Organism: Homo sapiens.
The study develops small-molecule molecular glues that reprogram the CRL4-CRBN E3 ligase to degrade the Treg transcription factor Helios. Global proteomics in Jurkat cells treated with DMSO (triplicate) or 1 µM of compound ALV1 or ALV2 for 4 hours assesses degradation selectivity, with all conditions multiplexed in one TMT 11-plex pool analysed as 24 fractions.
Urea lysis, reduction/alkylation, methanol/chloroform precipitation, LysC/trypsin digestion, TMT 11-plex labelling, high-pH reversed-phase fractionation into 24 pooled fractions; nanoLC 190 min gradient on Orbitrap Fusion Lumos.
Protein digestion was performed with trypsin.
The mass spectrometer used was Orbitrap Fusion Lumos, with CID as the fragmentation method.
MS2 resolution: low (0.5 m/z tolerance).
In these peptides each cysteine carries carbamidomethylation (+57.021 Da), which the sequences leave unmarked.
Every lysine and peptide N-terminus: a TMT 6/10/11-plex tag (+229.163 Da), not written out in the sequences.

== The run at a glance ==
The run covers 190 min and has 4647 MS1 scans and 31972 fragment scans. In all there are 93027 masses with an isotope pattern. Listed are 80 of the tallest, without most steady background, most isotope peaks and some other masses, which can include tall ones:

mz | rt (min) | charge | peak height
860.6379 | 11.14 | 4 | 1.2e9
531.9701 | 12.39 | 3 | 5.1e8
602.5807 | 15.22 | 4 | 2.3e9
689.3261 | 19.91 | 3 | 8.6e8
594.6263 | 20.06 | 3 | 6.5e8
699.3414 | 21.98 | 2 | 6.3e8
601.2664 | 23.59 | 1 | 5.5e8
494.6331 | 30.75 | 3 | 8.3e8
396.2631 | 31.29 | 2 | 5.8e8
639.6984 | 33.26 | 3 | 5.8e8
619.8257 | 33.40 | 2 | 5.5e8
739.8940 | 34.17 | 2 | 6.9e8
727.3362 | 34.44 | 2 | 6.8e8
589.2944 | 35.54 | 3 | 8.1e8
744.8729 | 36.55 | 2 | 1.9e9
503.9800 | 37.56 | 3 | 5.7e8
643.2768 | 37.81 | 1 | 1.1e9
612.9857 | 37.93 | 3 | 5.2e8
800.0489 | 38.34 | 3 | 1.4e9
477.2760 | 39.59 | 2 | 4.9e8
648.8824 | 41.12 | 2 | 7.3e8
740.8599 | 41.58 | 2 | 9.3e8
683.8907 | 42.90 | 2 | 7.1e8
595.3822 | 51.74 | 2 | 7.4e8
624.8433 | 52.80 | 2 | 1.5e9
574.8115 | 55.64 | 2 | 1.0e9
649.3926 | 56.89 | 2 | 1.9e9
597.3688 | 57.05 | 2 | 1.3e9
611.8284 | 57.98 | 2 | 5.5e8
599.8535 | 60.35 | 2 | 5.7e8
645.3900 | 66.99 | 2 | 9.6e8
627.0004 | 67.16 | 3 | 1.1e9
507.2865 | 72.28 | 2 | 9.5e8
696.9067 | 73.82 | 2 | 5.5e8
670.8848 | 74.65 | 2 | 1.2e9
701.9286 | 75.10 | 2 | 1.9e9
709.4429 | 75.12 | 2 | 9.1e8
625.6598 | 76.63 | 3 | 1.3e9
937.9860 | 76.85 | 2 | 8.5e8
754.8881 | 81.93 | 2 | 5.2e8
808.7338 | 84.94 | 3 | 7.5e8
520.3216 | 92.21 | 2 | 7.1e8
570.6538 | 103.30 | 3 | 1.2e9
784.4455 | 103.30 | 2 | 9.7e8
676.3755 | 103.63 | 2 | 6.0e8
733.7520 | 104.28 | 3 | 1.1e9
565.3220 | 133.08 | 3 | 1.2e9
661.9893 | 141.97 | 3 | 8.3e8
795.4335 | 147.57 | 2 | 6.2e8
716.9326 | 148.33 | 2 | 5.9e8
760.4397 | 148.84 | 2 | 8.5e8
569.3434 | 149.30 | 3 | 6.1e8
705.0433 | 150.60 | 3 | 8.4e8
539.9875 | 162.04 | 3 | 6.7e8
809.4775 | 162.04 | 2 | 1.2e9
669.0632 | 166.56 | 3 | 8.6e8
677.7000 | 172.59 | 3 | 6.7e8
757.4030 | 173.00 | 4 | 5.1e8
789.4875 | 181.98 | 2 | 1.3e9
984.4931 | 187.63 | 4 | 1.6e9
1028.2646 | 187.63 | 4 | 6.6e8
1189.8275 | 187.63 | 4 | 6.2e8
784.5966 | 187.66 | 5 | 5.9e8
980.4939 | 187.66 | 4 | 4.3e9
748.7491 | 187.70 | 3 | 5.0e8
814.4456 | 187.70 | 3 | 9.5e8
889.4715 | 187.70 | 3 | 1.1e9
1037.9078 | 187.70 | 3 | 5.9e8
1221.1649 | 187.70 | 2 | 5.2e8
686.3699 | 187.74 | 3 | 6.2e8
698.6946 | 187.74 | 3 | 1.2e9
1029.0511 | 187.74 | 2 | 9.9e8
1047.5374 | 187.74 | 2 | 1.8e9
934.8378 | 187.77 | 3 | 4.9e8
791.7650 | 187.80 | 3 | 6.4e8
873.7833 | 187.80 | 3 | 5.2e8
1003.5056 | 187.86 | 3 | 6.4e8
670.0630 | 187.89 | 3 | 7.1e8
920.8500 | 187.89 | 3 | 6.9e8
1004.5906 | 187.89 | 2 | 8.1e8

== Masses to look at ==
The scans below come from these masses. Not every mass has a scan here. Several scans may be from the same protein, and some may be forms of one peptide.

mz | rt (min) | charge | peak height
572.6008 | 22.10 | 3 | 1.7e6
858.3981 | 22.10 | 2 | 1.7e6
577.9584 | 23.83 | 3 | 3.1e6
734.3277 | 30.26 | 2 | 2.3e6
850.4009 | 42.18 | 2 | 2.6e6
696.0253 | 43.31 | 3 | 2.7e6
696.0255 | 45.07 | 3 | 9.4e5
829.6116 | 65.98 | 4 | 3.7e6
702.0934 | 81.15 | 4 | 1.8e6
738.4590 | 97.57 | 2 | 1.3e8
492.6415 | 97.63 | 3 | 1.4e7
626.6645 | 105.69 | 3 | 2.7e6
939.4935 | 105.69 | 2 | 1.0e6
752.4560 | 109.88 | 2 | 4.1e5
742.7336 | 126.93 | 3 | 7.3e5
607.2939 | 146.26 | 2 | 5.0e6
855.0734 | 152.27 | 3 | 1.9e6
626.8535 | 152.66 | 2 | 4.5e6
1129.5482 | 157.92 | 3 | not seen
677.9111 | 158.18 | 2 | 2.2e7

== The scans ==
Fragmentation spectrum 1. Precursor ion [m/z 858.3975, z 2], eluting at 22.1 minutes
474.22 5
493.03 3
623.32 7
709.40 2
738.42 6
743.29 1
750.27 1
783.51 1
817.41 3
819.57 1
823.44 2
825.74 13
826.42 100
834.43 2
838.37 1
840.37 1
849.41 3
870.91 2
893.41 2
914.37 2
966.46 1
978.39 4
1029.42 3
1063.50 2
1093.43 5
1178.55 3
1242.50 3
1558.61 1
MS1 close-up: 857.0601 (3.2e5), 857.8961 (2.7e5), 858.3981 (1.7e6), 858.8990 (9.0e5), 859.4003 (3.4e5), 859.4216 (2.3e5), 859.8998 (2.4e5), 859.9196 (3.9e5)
Likeliest peptide: EDM(ox)ELDDCSK (confidence 90%)
Protein: Sarcoplasmic/endoplasmic reticulum calcium ATPase 3 (ATP2A3, Q93084)
Identified fragments: 474.22 (b2), 623.32 (y3), 738.42 (y4), 750.27 (b4), 849.41 (precursor-18^2+), 978.39 (b6), 1093.43 (b7), 1242.50 (y8)

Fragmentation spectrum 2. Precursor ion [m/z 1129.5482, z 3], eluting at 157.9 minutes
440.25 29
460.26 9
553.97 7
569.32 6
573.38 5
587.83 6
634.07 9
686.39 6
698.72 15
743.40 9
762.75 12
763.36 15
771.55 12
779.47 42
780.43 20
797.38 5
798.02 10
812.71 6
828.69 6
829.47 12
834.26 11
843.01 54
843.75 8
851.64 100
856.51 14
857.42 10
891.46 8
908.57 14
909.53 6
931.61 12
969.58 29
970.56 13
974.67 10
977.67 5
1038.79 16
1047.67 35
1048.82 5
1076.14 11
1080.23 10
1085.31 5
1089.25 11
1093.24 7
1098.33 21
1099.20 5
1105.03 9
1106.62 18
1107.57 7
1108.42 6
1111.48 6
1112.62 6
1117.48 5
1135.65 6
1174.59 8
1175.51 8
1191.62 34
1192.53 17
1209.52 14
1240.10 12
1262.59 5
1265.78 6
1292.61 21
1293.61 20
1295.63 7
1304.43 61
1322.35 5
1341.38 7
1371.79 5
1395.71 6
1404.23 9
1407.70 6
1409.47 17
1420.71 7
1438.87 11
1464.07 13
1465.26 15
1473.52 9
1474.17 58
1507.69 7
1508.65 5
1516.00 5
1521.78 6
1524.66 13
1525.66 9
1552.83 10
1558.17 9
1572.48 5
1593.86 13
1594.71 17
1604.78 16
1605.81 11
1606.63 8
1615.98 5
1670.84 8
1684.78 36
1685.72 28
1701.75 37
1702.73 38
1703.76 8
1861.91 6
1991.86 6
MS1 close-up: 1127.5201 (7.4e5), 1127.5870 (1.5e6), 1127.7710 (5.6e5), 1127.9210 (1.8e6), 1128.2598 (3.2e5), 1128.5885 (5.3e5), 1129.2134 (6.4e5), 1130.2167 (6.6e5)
Likeliest peptide: DDLLGLLHCEECPPSQ(deam)TGPEEPLEPAPR (confidence 55%); alternatively DDLLGLLHCEECPPSQTGPEEPLEPAPR as its M+1 isotope (confidence 35%)
Either deamidation, or the instrument picked a heavier isotope.
Protein: Amyloid-beta A4 precursor protein-binding family A member 3 (APBA3, O96018)
Identified fragments (first sequence): 440.25 (y4), 460.26 (b2), 553.97 (b8^2+), 569.32 (y5), 573.38 (b3), 634.07 (b9^2+), 686.39 (b4), 743.40 (b5), 763.36 (b11^2+), 779.47 (y7), 780.43 (y7 isotope), 843.01 (b12^2+), 851.64 (y16^2+), 856.51 (b6), 857.42 (b6 isotope), 891.46 (y8-17 or b13^2+), 908.57 (y8), 909.53 (y8 isotope), 969.58 (b7), 970.56 (b7 isotope), 974.67 (b15-18^2+), 1047.67 (b16^2+), 1098.33 (b17^2+), 1106.62 (b8), 1107.57 (b8 isotope), 1174.59 (y11-17), 1175.51 (b19^2+), 1191.62 (y11), 1192.53 (y11 isotope), 1209.52 (y21^2+), 1240.10 (b20^2+), 1292.61 (y12), 1293.61 (y12 isotope), 1295.63 (b21-18^2+), 1304.43 (b21^2+), 1395.71 (b10), 1407.70 (y25^2+), 1409.47 (b23^2+), 1464.07 (y26^2+), 1465.26 (b24-18^2+), 1474.17 (b24^2+), 1521.78 (y27^2+), 1524.66 (b11), 1525.66 (b11 isotope), 1558.17 (b26^2+), 1684.78 (b12), 1685.72 (b12 isotope), 1991.86 (y18)

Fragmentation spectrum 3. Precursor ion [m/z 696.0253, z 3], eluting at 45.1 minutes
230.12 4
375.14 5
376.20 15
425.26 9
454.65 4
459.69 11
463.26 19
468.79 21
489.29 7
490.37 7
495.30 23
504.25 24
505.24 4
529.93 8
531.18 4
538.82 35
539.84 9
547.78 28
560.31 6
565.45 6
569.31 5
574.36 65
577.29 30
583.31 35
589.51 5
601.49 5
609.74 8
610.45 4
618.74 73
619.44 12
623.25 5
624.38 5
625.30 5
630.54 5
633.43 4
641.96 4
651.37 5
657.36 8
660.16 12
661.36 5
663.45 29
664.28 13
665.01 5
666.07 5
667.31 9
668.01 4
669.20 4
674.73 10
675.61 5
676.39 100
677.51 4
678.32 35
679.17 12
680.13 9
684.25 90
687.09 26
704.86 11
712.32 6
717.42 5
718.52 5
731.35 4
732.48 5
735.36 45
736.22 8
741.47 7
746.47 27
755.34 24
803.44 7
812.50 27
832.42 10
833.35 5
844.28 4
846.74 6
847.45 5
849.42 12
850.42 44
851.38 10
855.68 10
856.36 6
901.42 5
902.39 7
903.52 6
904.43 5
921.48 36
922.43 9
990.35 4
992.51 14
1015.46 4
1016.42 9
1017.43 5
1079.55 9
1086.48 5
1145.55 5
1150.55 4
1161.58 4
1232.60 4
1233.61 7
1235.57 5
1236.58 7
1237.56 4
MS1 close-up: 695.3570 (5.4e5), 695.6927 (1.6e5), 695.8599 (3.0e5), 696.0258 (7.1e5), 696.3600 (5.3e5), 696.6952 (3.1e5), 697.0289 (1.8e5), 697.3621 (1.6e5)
Likeliest peptide: FTFSHSASAAN(deam)GTNSK (confidence 99%)
Protein: Serine/threonine-protein phosphatase 4 regulatory subunit 3B (PPP4R3B, Q5MIZ7)
Identified fragments: 376.20 (y1), 425.26 (b5^2+), 463.26 (y2), 468.79 (b6^2+), 504.25 (b7^2+), 538.82 (b8-18^2+), 547.78 (b8^2+), 560.31 (y3-17), 574.36 (b9-18^2+), 577.29 (y3), 583.31 (b9^2+), 618.74 (b10^2+), 619.44 (y11^2+), 667.31 (b11-18^2+), 676.39 (b11^2+), 678.32 (y4), 679.17 (y4 isotope), 704.86 (b12^2+), 712.32 (b4), 731.35 (y13^2+), 735.36 (y5), 736.22 (y5 isotope), 746.47 (b13-18^2+), 755.34 (b13^2+), 812.50 (b14^2+), 832.42 (y6-18), 849.42 (b5), 850.42 (y6), 851.38 (y6 isotope), 855.68 (y15^2+ or b15^2+), 921.48 (y7), 922.43 (y7 isotope), 992.51 (y8), 1079.55 (y9), 1150.55 (y10), 1236.58 (b10)

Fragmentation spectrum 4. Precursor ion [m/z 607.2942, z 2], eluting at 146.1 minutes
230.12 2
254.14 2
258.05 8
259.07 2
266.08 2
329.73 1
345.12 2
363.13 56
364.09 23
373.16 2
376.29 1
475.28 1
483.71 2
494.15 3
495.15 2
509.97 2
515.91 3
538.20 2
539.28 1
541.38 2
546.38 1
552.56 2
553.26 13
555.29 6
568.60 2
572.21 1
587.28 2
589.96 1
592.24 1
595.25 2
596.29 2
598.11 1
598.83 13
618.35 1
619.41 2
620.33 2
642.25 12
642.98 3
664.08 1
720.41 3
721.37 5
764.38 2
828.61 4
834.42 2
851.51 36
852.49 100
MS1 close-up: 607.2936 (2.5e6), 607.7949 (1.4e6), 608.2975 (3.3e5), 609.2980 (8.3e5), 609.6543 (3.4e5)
Likeliest peptide: FELTMPCS (confidence 95%)
Protein: Phenylalanine--tRNA ligase beta subunit (FARSB, Q9NSD9)
Identified fragments: 266.08 (y2), 345.12 (y3-18), 363.13 (y3), 494.15 (y4), 720.41 (b4), 851.51 (b5)

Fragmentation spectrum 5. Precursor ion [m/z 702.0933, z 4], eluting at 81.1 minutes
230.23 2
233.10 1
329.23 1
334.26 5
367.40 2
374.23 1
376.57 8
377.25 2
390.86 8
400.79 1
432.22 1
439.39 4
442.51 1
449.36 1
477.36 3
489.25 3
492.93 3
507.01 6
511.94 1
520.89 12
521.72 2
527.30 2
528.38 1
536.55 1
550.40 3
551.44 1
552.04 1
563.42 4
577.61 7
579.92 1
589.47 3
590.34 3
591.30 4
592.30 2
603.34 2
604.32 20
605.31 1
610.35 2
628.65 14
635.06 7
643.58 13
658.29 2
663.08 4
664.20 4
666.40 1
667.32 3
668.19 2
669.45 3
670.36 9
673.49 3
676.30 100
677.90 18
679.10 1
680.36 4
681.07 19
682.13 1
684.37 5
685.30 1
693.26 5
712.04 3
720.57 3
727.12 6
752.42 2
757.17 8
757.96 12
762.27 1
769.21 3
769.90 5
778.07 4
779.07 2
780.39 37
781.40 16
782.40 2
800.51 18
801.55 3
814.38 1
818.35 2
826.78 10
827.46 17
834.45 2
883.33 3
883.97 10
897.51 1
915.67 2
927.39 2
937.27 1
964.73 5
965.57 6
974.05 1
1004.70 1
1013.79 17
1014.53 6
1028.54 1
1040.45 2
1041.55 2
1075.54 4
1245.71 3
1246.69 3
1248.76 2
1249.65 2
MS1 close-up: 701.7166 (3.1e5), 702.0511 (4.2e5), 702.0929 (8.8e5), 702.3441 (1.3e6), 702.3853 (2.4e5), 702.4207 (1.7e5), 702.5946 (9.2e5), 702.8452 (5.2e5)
Likeliest peptide: HQDGLPYIDDS(ph)PSSSPHLSSK (confidence 75%); alternatively HQDGLPYIDDSPSSS(ph)PHLSSK (confidence 10%); alternatively HQDGLPYIDDSPSS(ph)SPHLSSK (confidence 5%)
Localization is not certain.
Protein: Breakpoint cluster region protein (BCR, P11274)
Identified fragments (first sequence): 334.26 (b4^2+), 367.40 (b1), 376.57 (y1), 390.86 (b5^2+), 439.39 (b6^2+), 477.36 (b2-18), 492.93 (y7^2+), 520.89 (b7^2+), 550.40 (y3), 628.65 (y10^2+), 643.58 (y16-98^3+ or y15^3+), 663.08 (y11-98^2+), 667.32 (b4), 668.19 (b4 isotope), 676.30 (y16^3+), 677.90 (precursor-98^4+), 712.04 (y11^2+), 720.57 (y12-98^2+), 727.12 (b11-98^2+), 780.39 (b5), 781.40 (b5 isotope), 800.51 (y5), 801.55 (y5 isotope), 826.78 (y13^2+), 1013.79 (y16^2+)

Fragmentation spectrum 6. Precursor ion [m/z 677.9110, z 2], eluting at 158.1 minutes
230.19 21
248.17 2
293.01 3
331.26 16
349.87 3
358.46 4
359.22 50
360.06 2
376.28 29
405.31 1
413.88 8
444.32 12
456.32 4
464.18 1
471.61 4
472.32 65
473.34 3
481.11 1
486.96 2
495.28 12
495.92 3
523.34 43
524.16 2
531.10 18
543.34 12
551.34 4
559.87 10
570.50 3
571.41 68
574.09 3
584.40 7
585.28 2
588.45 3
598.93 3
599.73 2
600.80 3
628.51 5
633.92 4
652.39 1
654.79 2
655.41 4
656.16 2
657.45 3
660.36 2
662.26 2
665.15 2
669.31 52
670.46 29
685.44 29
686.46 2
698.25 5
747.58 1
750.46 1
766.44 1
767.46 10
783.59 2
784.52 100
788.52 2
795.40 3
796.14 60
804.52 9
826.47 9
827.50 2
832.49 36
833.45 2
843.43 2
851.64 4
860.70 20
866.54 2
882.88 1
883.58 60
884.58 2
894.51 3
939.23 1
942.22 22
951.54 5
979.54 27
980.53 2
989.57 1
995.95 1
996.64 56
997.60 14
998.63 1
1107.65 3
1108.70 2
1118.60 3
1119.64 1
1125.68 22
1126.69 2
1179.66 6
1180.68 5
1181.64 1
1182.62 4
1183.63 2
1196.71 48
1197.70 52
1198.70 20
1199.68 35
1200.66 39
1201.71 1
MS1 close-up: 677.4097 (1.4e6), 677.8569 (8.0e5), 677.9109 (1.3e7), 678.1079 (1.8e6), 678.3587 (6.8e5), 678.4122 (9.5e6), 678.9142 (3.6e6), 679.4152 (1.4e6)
Likeliest peptide: ELVNFFK (confidence 99%)
Protein: Serine/threonine-protein phosphatase 4 regulatory subunit 3B (PPP4R3B, Q5MIZ7)
Identified fragments: 331.26 (a1), 359.22 (b1), 360.06 (b1 isotope), 376.28 (y1), 444.32 (a2), 472.32 (b2), 473.34 (b2 isotope), 523.34 (y2), 524.16 (y2 isotope), 543.34 (a3), 571.41 (b3), 657.45 (a4), 669.31 (precursor-18^2+), 670.46 (y3), 685.44 (b4), 686.46 (b4 isotope), 767.46 (y4-17), 784.52 (y4), 804.52 (a5), 832.49 (b5), 833.45 (b5 isotope), 883.58 (y5), 884.58 (y5 isotope), 951.54 (a6), 979.54 (b6), 980.53 (b6 isotope), 996.64 (y6), 997.60 (y6 isotope)

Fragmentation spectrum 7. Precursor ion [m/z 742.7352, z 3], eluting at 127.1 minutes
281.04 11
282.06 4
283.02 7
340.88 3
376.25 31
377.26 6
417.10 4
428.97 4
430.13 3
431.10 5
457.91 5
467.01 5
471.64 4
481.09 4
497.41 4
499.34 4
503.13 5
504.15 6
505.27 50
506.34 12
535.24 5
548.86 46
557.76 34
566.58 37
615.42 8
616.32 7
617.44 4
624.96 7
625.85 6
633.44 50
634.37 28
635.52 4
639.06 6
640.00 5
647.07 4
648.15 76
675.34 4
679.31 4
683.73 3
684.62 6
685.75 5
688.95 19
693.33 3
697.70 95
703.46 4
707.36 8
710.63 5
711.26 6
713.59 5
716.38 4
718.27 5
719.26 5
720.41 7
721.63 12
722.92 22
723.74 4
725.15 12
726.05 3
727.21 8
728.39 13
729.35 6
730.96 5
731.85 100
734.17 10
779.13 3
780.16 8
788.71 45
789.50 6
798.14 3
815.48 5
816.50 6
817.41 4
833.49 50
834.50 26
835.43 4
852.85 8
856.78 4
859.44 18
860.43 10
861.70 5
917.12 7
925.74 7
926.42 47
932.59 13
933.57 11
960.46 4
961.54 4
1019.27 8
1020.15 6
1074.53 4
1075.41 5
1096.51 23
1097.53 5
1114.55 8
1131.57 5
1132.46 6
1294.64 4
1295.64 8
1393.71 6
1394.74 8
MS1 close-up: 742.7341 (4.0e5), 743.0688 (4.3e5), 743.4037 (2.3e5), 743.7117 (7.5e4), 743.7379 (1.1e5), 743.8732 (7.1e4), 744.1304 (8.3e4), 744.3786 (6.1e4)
Likeliest peptide: AAQDLMTNGYVSLQEK (confidence 99%)
Protein: S-adenosyl-L-methionine-dependent tRNA 4-demethylwyosine synthase TYW1 (TYW1, Q9NV66)
Identified fragments: 376.25 (y1), 377.26 (y1 isotope), 505.27 (y2), 506.34 (y2 isotope), 566.58 (b9^2+), 615.42 (b4 or y3-18), 633.44 (y3), 648.15 (b10^2+), 697.70 (b11^2+), 728.39 (b5), 729.35 (b5 isotope), 731.85 (b12-18^2+), 788.71 (b13-18^2+), 815.48 (y5-18), 833.49 (y5), 834.50 (y5 isotope), 859.44 (b6), 860.43 (b6 isotope), 926.42 (b15^2+), 932.59 (y6), 960.46 (b7), 1074.53 (b8), 1114.55 (b9-17), 1131.57 (b9), 1294.64 (b10), 1393.71 (b11)

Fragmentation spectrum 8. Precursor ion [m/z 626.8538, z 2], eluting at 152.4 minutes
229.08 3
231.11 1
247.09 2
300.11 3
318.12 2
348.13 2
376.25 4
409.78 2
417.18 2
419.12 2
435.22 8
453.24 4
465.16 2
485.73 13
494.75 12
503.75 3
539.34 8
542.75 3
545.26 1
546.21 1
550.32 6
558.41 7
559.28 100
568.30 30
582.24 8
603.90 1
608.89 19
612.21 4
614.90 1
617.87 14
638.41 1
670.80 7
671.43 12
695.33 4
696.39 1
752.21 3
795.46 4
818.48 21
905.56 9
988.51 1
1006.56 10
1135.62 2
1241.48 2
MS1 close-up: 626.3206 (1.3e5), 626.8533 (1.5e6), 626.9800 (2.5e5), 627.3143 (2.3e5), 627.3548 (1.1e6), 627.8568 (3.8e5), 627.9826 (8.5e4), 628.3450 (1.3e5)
Likeliest peptide: QSILFSTEV (confidence 99%)
Protein: Breakpoint cluster region protein (BCR, P11274)
Identified fragments: 229.08 (y2-18), 247.09 (y2), 348.13 (y3), 435.22 (y4), 558.41 (b3), 582.24 (y5), 617.87 (precursor-18^2+), 671.43 (b4), 695.33 (y6), 696.39 (y6 isotope), 818.48 (b5), 905.56 (b6), 1006.56 (b7), 1135.62 (b8)

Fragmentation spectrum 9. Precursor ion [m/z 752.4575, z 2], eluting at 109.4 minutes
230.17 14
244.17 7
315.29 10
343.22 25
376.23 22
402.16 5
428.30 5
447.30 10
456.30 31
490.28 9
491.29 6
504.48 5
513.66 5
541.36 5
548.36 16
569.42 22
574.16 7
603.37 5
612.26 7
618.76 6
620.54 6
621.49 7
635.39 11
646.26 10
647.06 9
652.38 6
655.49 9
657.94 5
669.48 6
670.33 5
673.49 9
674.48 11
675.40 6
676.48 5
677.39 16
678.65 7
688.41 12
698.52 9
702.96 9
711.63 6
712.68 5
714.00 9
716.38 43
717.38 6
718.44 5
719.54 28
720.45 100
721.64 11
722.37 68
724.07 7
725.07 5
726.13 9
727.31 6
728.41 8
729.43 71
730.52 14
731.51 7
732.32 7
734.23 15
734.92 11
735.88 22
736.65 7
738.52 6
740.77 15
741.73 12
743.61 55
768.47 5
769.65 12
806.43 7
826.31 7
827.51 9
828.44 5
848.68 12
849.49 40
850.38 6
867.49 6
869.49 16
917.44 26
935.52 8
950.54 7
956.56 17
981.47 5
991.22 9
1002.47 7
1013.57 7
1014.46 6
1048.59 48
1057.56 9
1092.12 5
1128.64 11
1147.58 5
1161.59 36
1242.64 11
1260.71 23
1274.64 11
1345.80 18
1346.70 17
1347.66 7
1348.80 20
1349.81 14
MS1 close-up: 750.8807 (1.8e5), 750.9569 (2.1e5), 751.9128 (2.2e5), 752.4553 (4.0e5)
Likeliest peptide: LIIT(fo)EETAK (confidence 90%)
Protein: Phenylalanine--tRNA ligase beta subunit (FARSB, Q9NSD9)
Identified fragments: 315.29 (a1), 343.22 (b1), 376.23 (y1), 428.30 (a2), 447.30 (y2), 456.30 (b2), 541.36 (a3), 548.36 (y3), 569.42 (b3), 677.39 (y4), 698.52 (b4), 743.61 (precursor-18^2+), 806.43 (y5), 827.51 (b5), 828.44 (b5 isotope), 917.44 (y6-18), 935.52 (y6), 956.56 (b6), 1048.59 (y7), 1057.56 (b7), 1128.64 (b8), 1161.59 (y8)

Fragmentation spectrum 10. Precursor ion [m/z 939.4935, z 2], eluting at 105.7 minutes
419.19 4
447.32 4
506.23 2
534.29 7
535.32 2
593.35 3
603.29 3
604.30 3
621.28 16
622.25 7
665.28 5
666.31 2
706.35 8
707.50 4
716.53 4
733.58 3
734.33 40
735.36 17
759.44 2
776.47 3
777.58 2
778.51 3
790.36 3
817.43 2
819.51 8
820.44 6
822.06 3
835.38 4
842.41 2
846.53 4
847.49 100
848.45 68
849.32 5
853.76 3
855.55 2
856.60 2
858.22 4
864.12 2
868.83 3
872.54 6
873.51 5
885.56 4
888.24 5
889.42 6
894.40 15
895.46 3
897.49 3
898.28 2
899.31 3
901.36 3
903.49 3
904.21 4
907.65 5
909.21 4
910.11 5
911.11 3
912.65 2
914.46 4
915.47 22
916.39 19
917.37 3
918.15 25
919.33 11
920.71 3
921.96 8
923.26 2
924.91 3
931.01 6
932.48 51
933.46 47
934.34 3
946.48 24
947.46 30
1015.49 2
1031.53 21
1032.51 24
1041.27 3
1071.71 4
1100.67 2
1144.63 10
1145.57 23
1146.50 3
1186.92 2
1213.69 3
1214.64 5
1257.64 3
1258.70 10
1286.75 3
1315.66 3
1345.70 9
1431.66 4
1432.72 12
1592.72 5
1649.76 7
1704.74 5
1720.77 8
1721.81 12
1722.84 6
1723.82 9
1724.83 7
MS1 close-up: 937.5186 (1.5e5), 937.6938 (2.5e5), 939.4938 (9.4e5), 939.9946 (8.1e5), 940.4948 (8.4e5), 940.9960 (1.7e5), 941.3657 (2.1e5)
Likeliest peptide: GCSSLLVPGLTCTQR (confidence 99%)
Protein: Ribonuclease P protein subunit p21 (RPP21, Q9H633)
Identified fragments: 419.19 (a2), 447.32 (b2), 506.23 (a3), 534.29 (b3), 535.32 (b3 isotope), 593.35 (a4), 603.29 (b4-18), 621.28 (b4), 622.25 (b4 isotope), 665.28 (y5), 666.31 (y5 isotope), 706.35 (a5), 734.33 (b5), 735.36 (b5 isotope), 778.51 (y6), 817.43 (y7-18), 819.51 (a6), 835.38 (y7), 847.49 (b6), 848.45 (b6 isotope), 914.46 (y8-18), 915.47 (y8-17), 932.48 (y8), 946.48 (b7), 1031.53 (y9), 1100.67 (b9), 1144.63 (y10), 1213.69 (b10), 1257.64 (y11), 1286.75 (a11)

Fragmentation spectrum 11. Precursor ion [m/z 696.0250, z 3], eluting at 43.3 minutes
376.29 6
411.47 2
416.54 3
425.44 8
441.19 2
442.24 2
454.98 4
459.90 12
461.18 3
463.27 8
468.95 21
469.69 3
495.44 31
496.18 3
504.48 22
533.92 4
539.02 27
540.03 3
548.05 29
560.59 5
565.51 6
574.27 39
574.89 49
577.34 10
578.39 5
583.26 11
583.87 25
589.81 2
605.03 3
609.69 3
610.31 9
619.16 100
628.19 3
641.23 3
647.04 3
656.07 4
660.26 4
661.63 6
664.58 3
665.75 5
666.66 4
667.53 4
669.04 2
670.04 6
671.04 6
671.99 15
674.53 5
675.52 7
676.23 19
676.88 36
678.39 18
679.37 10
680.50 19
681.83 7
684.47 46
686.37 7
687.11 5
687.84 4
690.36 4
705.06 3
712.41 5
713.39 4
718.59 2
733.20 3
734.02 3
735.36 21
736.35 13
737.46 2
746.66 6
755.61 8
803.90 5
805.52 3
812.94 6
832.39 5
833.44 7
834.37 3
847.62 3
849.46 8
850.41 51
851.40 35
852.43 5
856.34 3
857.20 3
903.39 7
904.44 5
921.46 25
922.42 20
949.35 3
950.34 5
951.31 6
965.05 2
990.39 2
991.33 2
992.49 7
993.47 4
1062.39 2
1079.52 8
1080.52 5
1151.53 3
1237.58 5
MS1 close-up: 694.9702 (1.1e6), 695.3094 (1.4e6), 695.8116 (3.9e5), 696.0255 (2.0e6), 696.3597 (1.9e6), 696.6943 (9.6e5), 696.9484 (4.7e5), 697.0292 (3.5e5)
Same precursor as scan 3, but 2 min earlier. The peaks in common include that scan's y2, y3, y4, y5, y6, y7, y8 and y9.
Likeliest peptide: FTFSHSASAAN(deam)GTNSK (confidence 95%)
Protein: Serine/threonine-protein phosphatase 4 regulatory subunit 3B (PPP4R3B, Q5MIZ7)
Identified fragments: 376.29 (y1), 425.44 (b5^2+), 459.90 (b6-18^2+), 463.27 (y2), 468.95 (b6^2+), 504.48 (b7^2+), 539.02 (b8-18^2+), 548.05 (b8^2+), 574.27 (b9-18^2+), 577.34 (y3), 578.39 (y3 isotope), 583.26 (b9^2+), 619.16 (y11^2+ or b10^2+), 676.23 (b11^2+), 678.39 (y4), 679.37 (y4 isotope), 687.84 (y12^2+), 712.41 (b4), 735.36 (y5), 833.44 (y6-17), 834.37 (y6-17 isotope), 849.46 (b5), 850.41 (y6), 851.40 (y6 isotope), 921.46 (y7), 992.49 (y8), 993.47 (y8 isotope), 1079.52 (y9), 1080.52 (y9 isotope), 1237.58 (y11)

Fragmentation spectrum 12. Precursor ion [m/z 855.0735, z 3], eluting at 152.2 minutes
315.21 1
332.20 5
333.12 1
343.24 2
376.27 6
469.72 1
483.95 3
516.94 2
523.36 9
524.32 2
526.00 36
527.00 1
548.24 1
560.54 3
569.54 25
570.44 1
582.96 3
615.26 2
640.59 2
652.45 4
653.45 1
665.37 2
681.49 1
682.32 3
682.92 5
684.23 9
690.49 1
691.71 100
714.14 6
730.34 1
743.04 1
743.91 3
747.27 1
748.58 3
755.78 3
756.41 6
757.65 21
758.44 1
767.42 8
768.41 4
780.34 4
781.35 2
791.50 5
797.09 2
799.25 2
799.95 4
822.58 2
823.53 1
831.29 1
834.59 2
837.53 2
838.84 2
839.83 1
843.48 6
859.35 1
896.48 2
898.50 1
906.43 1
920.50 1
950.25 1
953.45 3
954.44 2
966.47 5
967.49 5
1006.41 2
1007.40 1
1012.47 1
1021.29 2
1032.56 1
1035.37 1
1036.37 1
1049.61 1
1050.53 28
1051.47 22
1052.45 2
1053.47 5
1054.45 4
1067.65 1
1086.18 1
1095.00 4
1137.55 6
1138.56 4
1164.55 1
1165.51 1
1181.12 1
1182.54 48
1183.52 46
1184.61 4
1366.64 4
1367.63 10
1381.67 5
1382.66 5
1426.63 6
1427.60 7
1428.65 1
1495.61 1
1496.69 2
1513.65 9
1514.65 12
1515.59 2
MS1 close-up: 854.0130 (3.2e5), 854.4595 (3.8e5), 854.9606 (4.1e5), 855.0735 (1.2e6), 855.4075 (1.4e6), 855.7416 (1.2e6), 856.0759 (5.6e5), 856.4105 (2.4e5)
Likeliest peptide: SQGYDWSEPFSPGEDEFK (confidence 99%)
Protein: Dipeptidyl peptidase 9 (DPP9, Q86TI2)
Identified fragments: 376.27 (y1), 523.36 (y2), 524.32 (y2 isotope), 526.00 (y7^2+), 569.54 (y8^2+), 652.45 (y3), 653.45 (y3 isotope), 665.37 (b4), 682.32 (y10-18^2+), 691.71 (y10^2+), 755.78 (y11^2+), 757.65 (b11^2+), 767.42 (y4), 768.41 (y4 isotope), 780.34 (b5), 781.35 (b5 isotope), 953.45 (y6), 954.44 (y6 isotope), 966.47 (b6), 1050.53 (y7), 1051.47 (y7 isotope), 1053.47 (b7), 1054.45 (b7 isotope), 1137.55 (y8), 1138.56 (y8 isotope), 1182.54 (b8), 1381.67 (y10), 1382.66 (y10 isotope), 1426.63 (b10), 1513.65 (b11)

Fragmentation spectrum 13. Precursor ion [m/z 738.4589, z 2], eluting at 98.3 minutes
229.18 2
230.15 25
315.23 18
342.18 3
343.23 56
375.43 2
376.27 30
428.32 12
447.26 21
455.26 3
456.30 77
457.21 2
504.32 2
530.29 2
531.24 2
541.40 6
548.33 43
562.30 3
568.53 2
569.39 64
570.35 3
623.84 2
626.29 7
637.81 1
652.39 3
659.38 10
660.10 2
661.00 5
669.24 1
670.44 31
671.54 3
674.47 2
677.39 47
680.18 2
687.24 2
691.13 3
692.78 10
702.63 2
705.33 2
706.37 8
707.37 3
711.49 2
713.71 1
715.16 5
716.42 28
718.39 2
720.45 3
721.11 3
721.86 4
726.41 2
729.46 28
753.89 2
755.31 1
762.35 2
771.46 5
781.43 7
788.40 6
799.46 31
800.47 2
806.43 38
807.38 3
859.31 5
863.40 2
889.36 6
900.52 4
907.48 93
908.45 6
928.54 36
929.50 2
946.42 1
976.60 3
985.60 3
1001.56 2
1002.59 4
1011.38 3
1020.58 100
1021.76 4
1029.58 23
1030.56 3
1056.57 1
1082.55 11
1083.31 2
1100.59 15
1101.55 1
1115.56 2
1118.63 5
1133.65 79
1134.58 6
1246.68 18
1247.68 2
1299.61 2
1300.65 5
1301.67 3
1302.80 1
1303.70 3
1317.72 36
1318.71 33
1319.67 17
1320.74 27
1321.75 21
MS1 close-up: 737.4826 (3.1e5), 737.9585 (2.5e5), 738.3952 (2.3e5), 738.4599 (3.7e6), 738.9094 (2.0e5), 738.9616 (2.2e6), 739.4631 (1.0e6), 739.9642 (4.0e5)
Relative to scan 9, this peptide measures about 28.00 Da lighter. The peaks in common include that scan's b1, b2, b3, y1, y2, y3, y4 and y5. Moved by the same mass: that scan's b4 to 670.44, b5 to 799.46, b6 to 928.54, b7 to 1029.58, b8 to 1100.59.
Likeliest peptide: LIITEETAK (confidence 99%)
Protein: Phenylalanine--tRNA ligase beta subunit (FARSB, Q9NSD9)
Identified fragments: 315.23 (a1), 343.23 (b1), 376.27 (y1), 428.32 (a2), 447.26 (y2), 456.30 (b2), 457.21 (b2 isotope), 541.40 (a3), 548.33 (y3), 569.39 (b3), 570.35 (b3 isotope), 652.39 (b4-18), 659.38 (y4-18), 670.44 (b4), 671.54 (b4 isotope), 677.39 (y4), 729.46 (precursor-18^2+), 771.46 (a5), 781.43 (b5-18), 788.40 (y5-18), 799.46 (b5), 800.47 (b5 isotope), 806.43 (y5), 807.38 (y5 isotope), 900.52 (a6), 907.48 (y6), 908.45 (y6 isotope), 928.54 (b6), 929.50 (b6 isotope), 1001.56 (a7), 1002.59 (y7-18), 1020.58 (y7), 1021.76 (y7 isotope), 1029.58 (b7), 1030.56 (b7 isotope), 1082.55 (b8-18), 1100.59 (b8), 1101.55 (b8 isotope), 1133.65 (y8), 1134.58 (y8 isotope)

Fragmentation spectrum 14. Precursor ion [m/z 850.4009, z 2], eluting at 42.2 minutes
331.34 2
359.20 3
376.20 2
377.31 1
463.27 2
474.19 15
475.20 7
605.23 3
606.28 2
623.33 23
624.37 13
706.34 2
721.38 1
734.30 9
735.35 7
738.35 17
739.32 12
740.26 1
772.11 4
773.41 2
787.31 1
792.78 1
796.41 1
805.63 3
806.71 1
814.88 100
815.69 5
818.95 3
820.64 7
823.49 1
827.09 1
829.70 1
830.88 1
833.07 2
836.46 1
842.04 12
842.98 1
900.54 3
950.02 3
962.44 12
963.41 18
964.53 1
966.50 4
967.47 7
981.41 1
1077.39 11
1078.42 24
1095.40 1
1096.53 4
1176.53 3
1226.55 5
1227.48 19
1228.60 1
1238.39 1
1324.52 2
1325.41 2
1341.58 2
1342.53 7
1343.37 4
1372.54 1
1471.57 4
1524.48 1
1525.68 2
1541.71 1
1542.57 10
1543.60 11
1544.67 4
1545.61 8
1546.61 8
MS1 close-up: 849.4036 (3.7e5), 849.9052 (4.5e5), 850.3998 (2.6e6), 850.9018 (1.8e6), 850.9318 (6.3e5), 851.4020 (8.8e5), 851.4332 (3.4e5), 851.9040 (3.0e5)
Compared with scan 1, the neutral mass is about 15.99 Da lighter. Shared peaks include that scan's b2, y3 and y4. Shifted by that mass: scan 1's b4 to 734.30, b6 to 962.44, b7 to 1077.39, y8 to 1226.55.
Likeliest peptide: EDMELDDCSK (confidence 99%)
Protein: Sarcoplasmic/endoplasmic reticulum calcium ATPase 3 (ATP2A3, Q93084)
Identified fragments: 376.20 (y1), 463.27 (y2), 474.19 (b2), 605.23 (b3), 623.33 (y3), 734.30 (b4), 738.35 (y4), 962.44 (b6), 966.50 (y6), 1077.39 (b7), 1078.42 (y7-17), 1226.55 (y8)

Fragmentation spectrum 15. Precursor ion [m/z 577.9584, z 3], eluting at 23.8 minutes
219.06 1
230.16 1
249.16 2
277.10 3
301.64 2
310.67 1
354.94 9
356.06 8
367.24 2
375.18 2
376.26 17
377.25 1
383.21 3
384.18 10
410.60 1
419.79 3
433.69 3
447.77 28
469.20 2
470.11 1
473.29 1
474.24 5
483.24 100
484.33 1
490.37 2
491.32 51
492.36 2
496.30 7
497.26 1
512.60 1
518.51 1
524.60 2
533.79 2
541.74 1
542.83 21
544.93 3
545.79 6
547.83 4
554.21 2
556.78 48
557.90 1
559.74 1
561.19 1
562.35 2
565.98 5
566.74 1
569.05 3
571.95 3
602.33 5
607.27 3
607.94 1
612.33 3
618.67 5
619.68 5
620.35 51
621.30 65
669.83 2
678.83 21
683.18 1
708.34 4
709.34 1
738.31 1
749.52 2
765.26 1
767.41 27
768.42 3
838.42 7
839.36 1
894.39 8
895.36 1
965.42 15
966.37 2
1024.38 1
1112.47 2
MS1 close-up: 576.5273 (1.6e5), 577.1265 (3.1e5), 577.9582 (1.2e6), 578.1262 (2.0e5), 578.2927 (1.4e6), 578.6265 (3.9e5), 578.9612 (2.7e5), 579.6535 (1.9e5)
Likeliest peptide: HEPDGEAFEDK (confidence 99%)
Protein: Coiled-coil domain-containing protein R3HCC1L (R3HCC1L, Q7Z5L2)
Identified fragments: 354.94 (b4^2+), 376.26 (y1), 377.25 (y1 isotope), 383.21 (b5^2+), 384.18 (y4^2+), 419.79 (y5^2+), 447.77 (b6^2+), 483.24 (b7^2+), 491.32 (y2), 492.36 (y2 isotope), 496.30 (b2), 497.26 (b2 isotope), 547.83 (b8-18^2+), 556.78 (b8^2+), 571.95 (precursor-18^3+), 602.33 (y3-18), 612.33 (b9-18^2+), 620.35 (y3), 621.30 (b9^2+), 678.83 (b10^2+), 708.34 (b4), 709.34 (b4 isotope), 767.41 (y4), 768.42 (y4 isotope), 838.42 (y5), 839.36 (y5 isotope), 894.39 (b6), 895.36 (b6 isotope), 965.42 (b7), 966.37 (b7 isotope)

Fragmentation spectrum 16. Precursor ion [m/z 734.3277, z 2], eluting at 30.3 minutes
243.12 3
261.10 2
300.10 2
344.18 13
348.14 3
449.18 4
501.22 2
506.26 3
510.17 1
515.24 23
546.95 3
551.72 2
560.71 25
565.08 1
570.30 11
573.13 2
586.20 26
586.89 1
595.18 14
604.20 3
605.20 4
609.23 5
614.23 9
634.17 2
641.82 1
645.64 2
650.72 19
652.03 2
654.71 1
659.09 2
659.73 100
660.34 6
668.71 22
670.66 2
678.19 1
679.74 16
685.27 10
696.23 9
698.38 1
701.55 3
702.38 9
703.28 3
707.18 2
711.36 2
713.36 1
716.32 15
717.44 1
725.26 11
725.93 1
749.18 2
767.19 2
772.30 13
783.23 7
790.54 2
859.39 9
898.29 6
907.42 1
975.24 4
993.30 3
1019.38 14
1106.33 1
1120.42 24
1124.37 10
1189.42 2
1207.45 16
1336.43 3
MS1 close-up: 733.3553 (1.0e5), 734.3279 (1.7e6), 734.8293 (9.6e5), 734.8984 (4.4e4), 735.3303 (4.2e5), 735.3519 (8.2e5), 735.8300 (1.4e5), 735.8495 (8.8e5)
Likeliest peptide: NPEDSSCTSEI (confidence 99%)
Protein: ADP-ribosyl cyclase/cyclic ADP-ribose hydrolase 1 (CD38, P28907)
Identified fragments: 243.12 (y2-18), 261.10 (y2), 344.18 (b1), 348.14 (y3), 449.18 (y4), 570.30 (b3), 609.23 (y5), 685.27 (b4), 696.23 (y6), 725.26 (precursor-18^2+), 772.30 (b5), 783.23 (y7), 859.39 (b6), 898.29 (y8), 1019.38 (b7), 1120.42 (b8), 1124.37 (y10), 1189.42 (b9-18), 1207.45 (b9), 1336.43 (b10)

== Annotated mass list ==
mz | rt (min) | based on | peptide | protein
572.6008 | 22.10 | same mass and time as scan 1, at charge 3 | EDM(ox)ELDDCSK | ATP2A3
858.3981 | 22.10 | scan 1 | EDM(ox)ELDDCSK | ATP2A3
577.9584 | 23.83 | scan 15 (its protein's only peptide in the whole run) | HEPDGEAFEDK | R3HCC1L (rests on one peptide)
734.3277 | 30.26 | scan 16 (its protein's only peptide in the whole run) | NPEDSSCTSEI | CD38 (rests on one peptide)
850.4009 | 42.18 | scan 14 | EDMELDDCSK | ATP2A3
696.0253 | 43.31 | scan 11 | FTFSHSASAAN(deam)GTNSK | PPP4R3B
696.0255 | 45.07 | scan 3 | FTFSHSASAAN(deam)GTNSK | PPP4R3B
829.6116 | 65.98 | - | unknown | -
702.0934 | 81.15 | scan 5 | HQDGLPYIDDS(ph)PSSSPHLSSK (site uncertain) | BCR
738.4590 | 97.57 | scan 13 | LIITEETAK | FARSB
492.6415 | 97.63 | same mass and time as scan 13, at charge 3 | LIITEETAK | FARSB
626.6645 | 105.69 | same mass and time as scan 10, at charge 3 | GCSSLLVPGLTCTQR | RPP21
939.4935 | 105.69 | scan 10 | GCSSLLVPGLTCTQR | RPP21
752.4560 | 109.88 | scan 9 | LIIT(fo)EETAK | FARSB
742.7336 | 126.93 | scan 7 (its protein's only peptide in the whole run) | AAQDLMTNGYVSLQEK | TYW1 (rests on one peptide)
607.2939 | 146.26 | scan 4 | FELTMPCS | FARSB
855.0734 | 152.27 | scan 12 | SQGYDWSEPFSPGEDEFK | DPP9
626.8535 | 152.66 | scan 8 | QSILFSTEV | BCR
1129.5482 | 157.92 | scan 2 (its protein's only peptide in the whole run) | DDLLGLLHCEECPPSQ(deam)TGPEEPLEPAPR (uncertain) | APBA3 (rests on one peptide)
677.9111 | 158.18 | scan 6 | ELVNFFK | PPP4R3B

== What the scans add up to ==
- Scans 3, 6 and 11: 2 peptides of Serine/threonine-protein phosphatase 4 regulatory subunit 3B (PPP4R3B, Q5MIZ7). These scans cover residues 332-338 and 774-789 of its 849 residues.
- Scans 4, 9 and 13: 2 peptides of Phenylalanine--tRNA ligase beta subunit (FARSB, Q9NSD9). These scans cover residues 108-116 and 572-579 of its 589 residues.
- Scans 5 and 8: 2 peptides of Breakpoint cluster region protein (BCR, P11274). These scans cover residues 449-469 and 1263-1271 of its 1271 residues.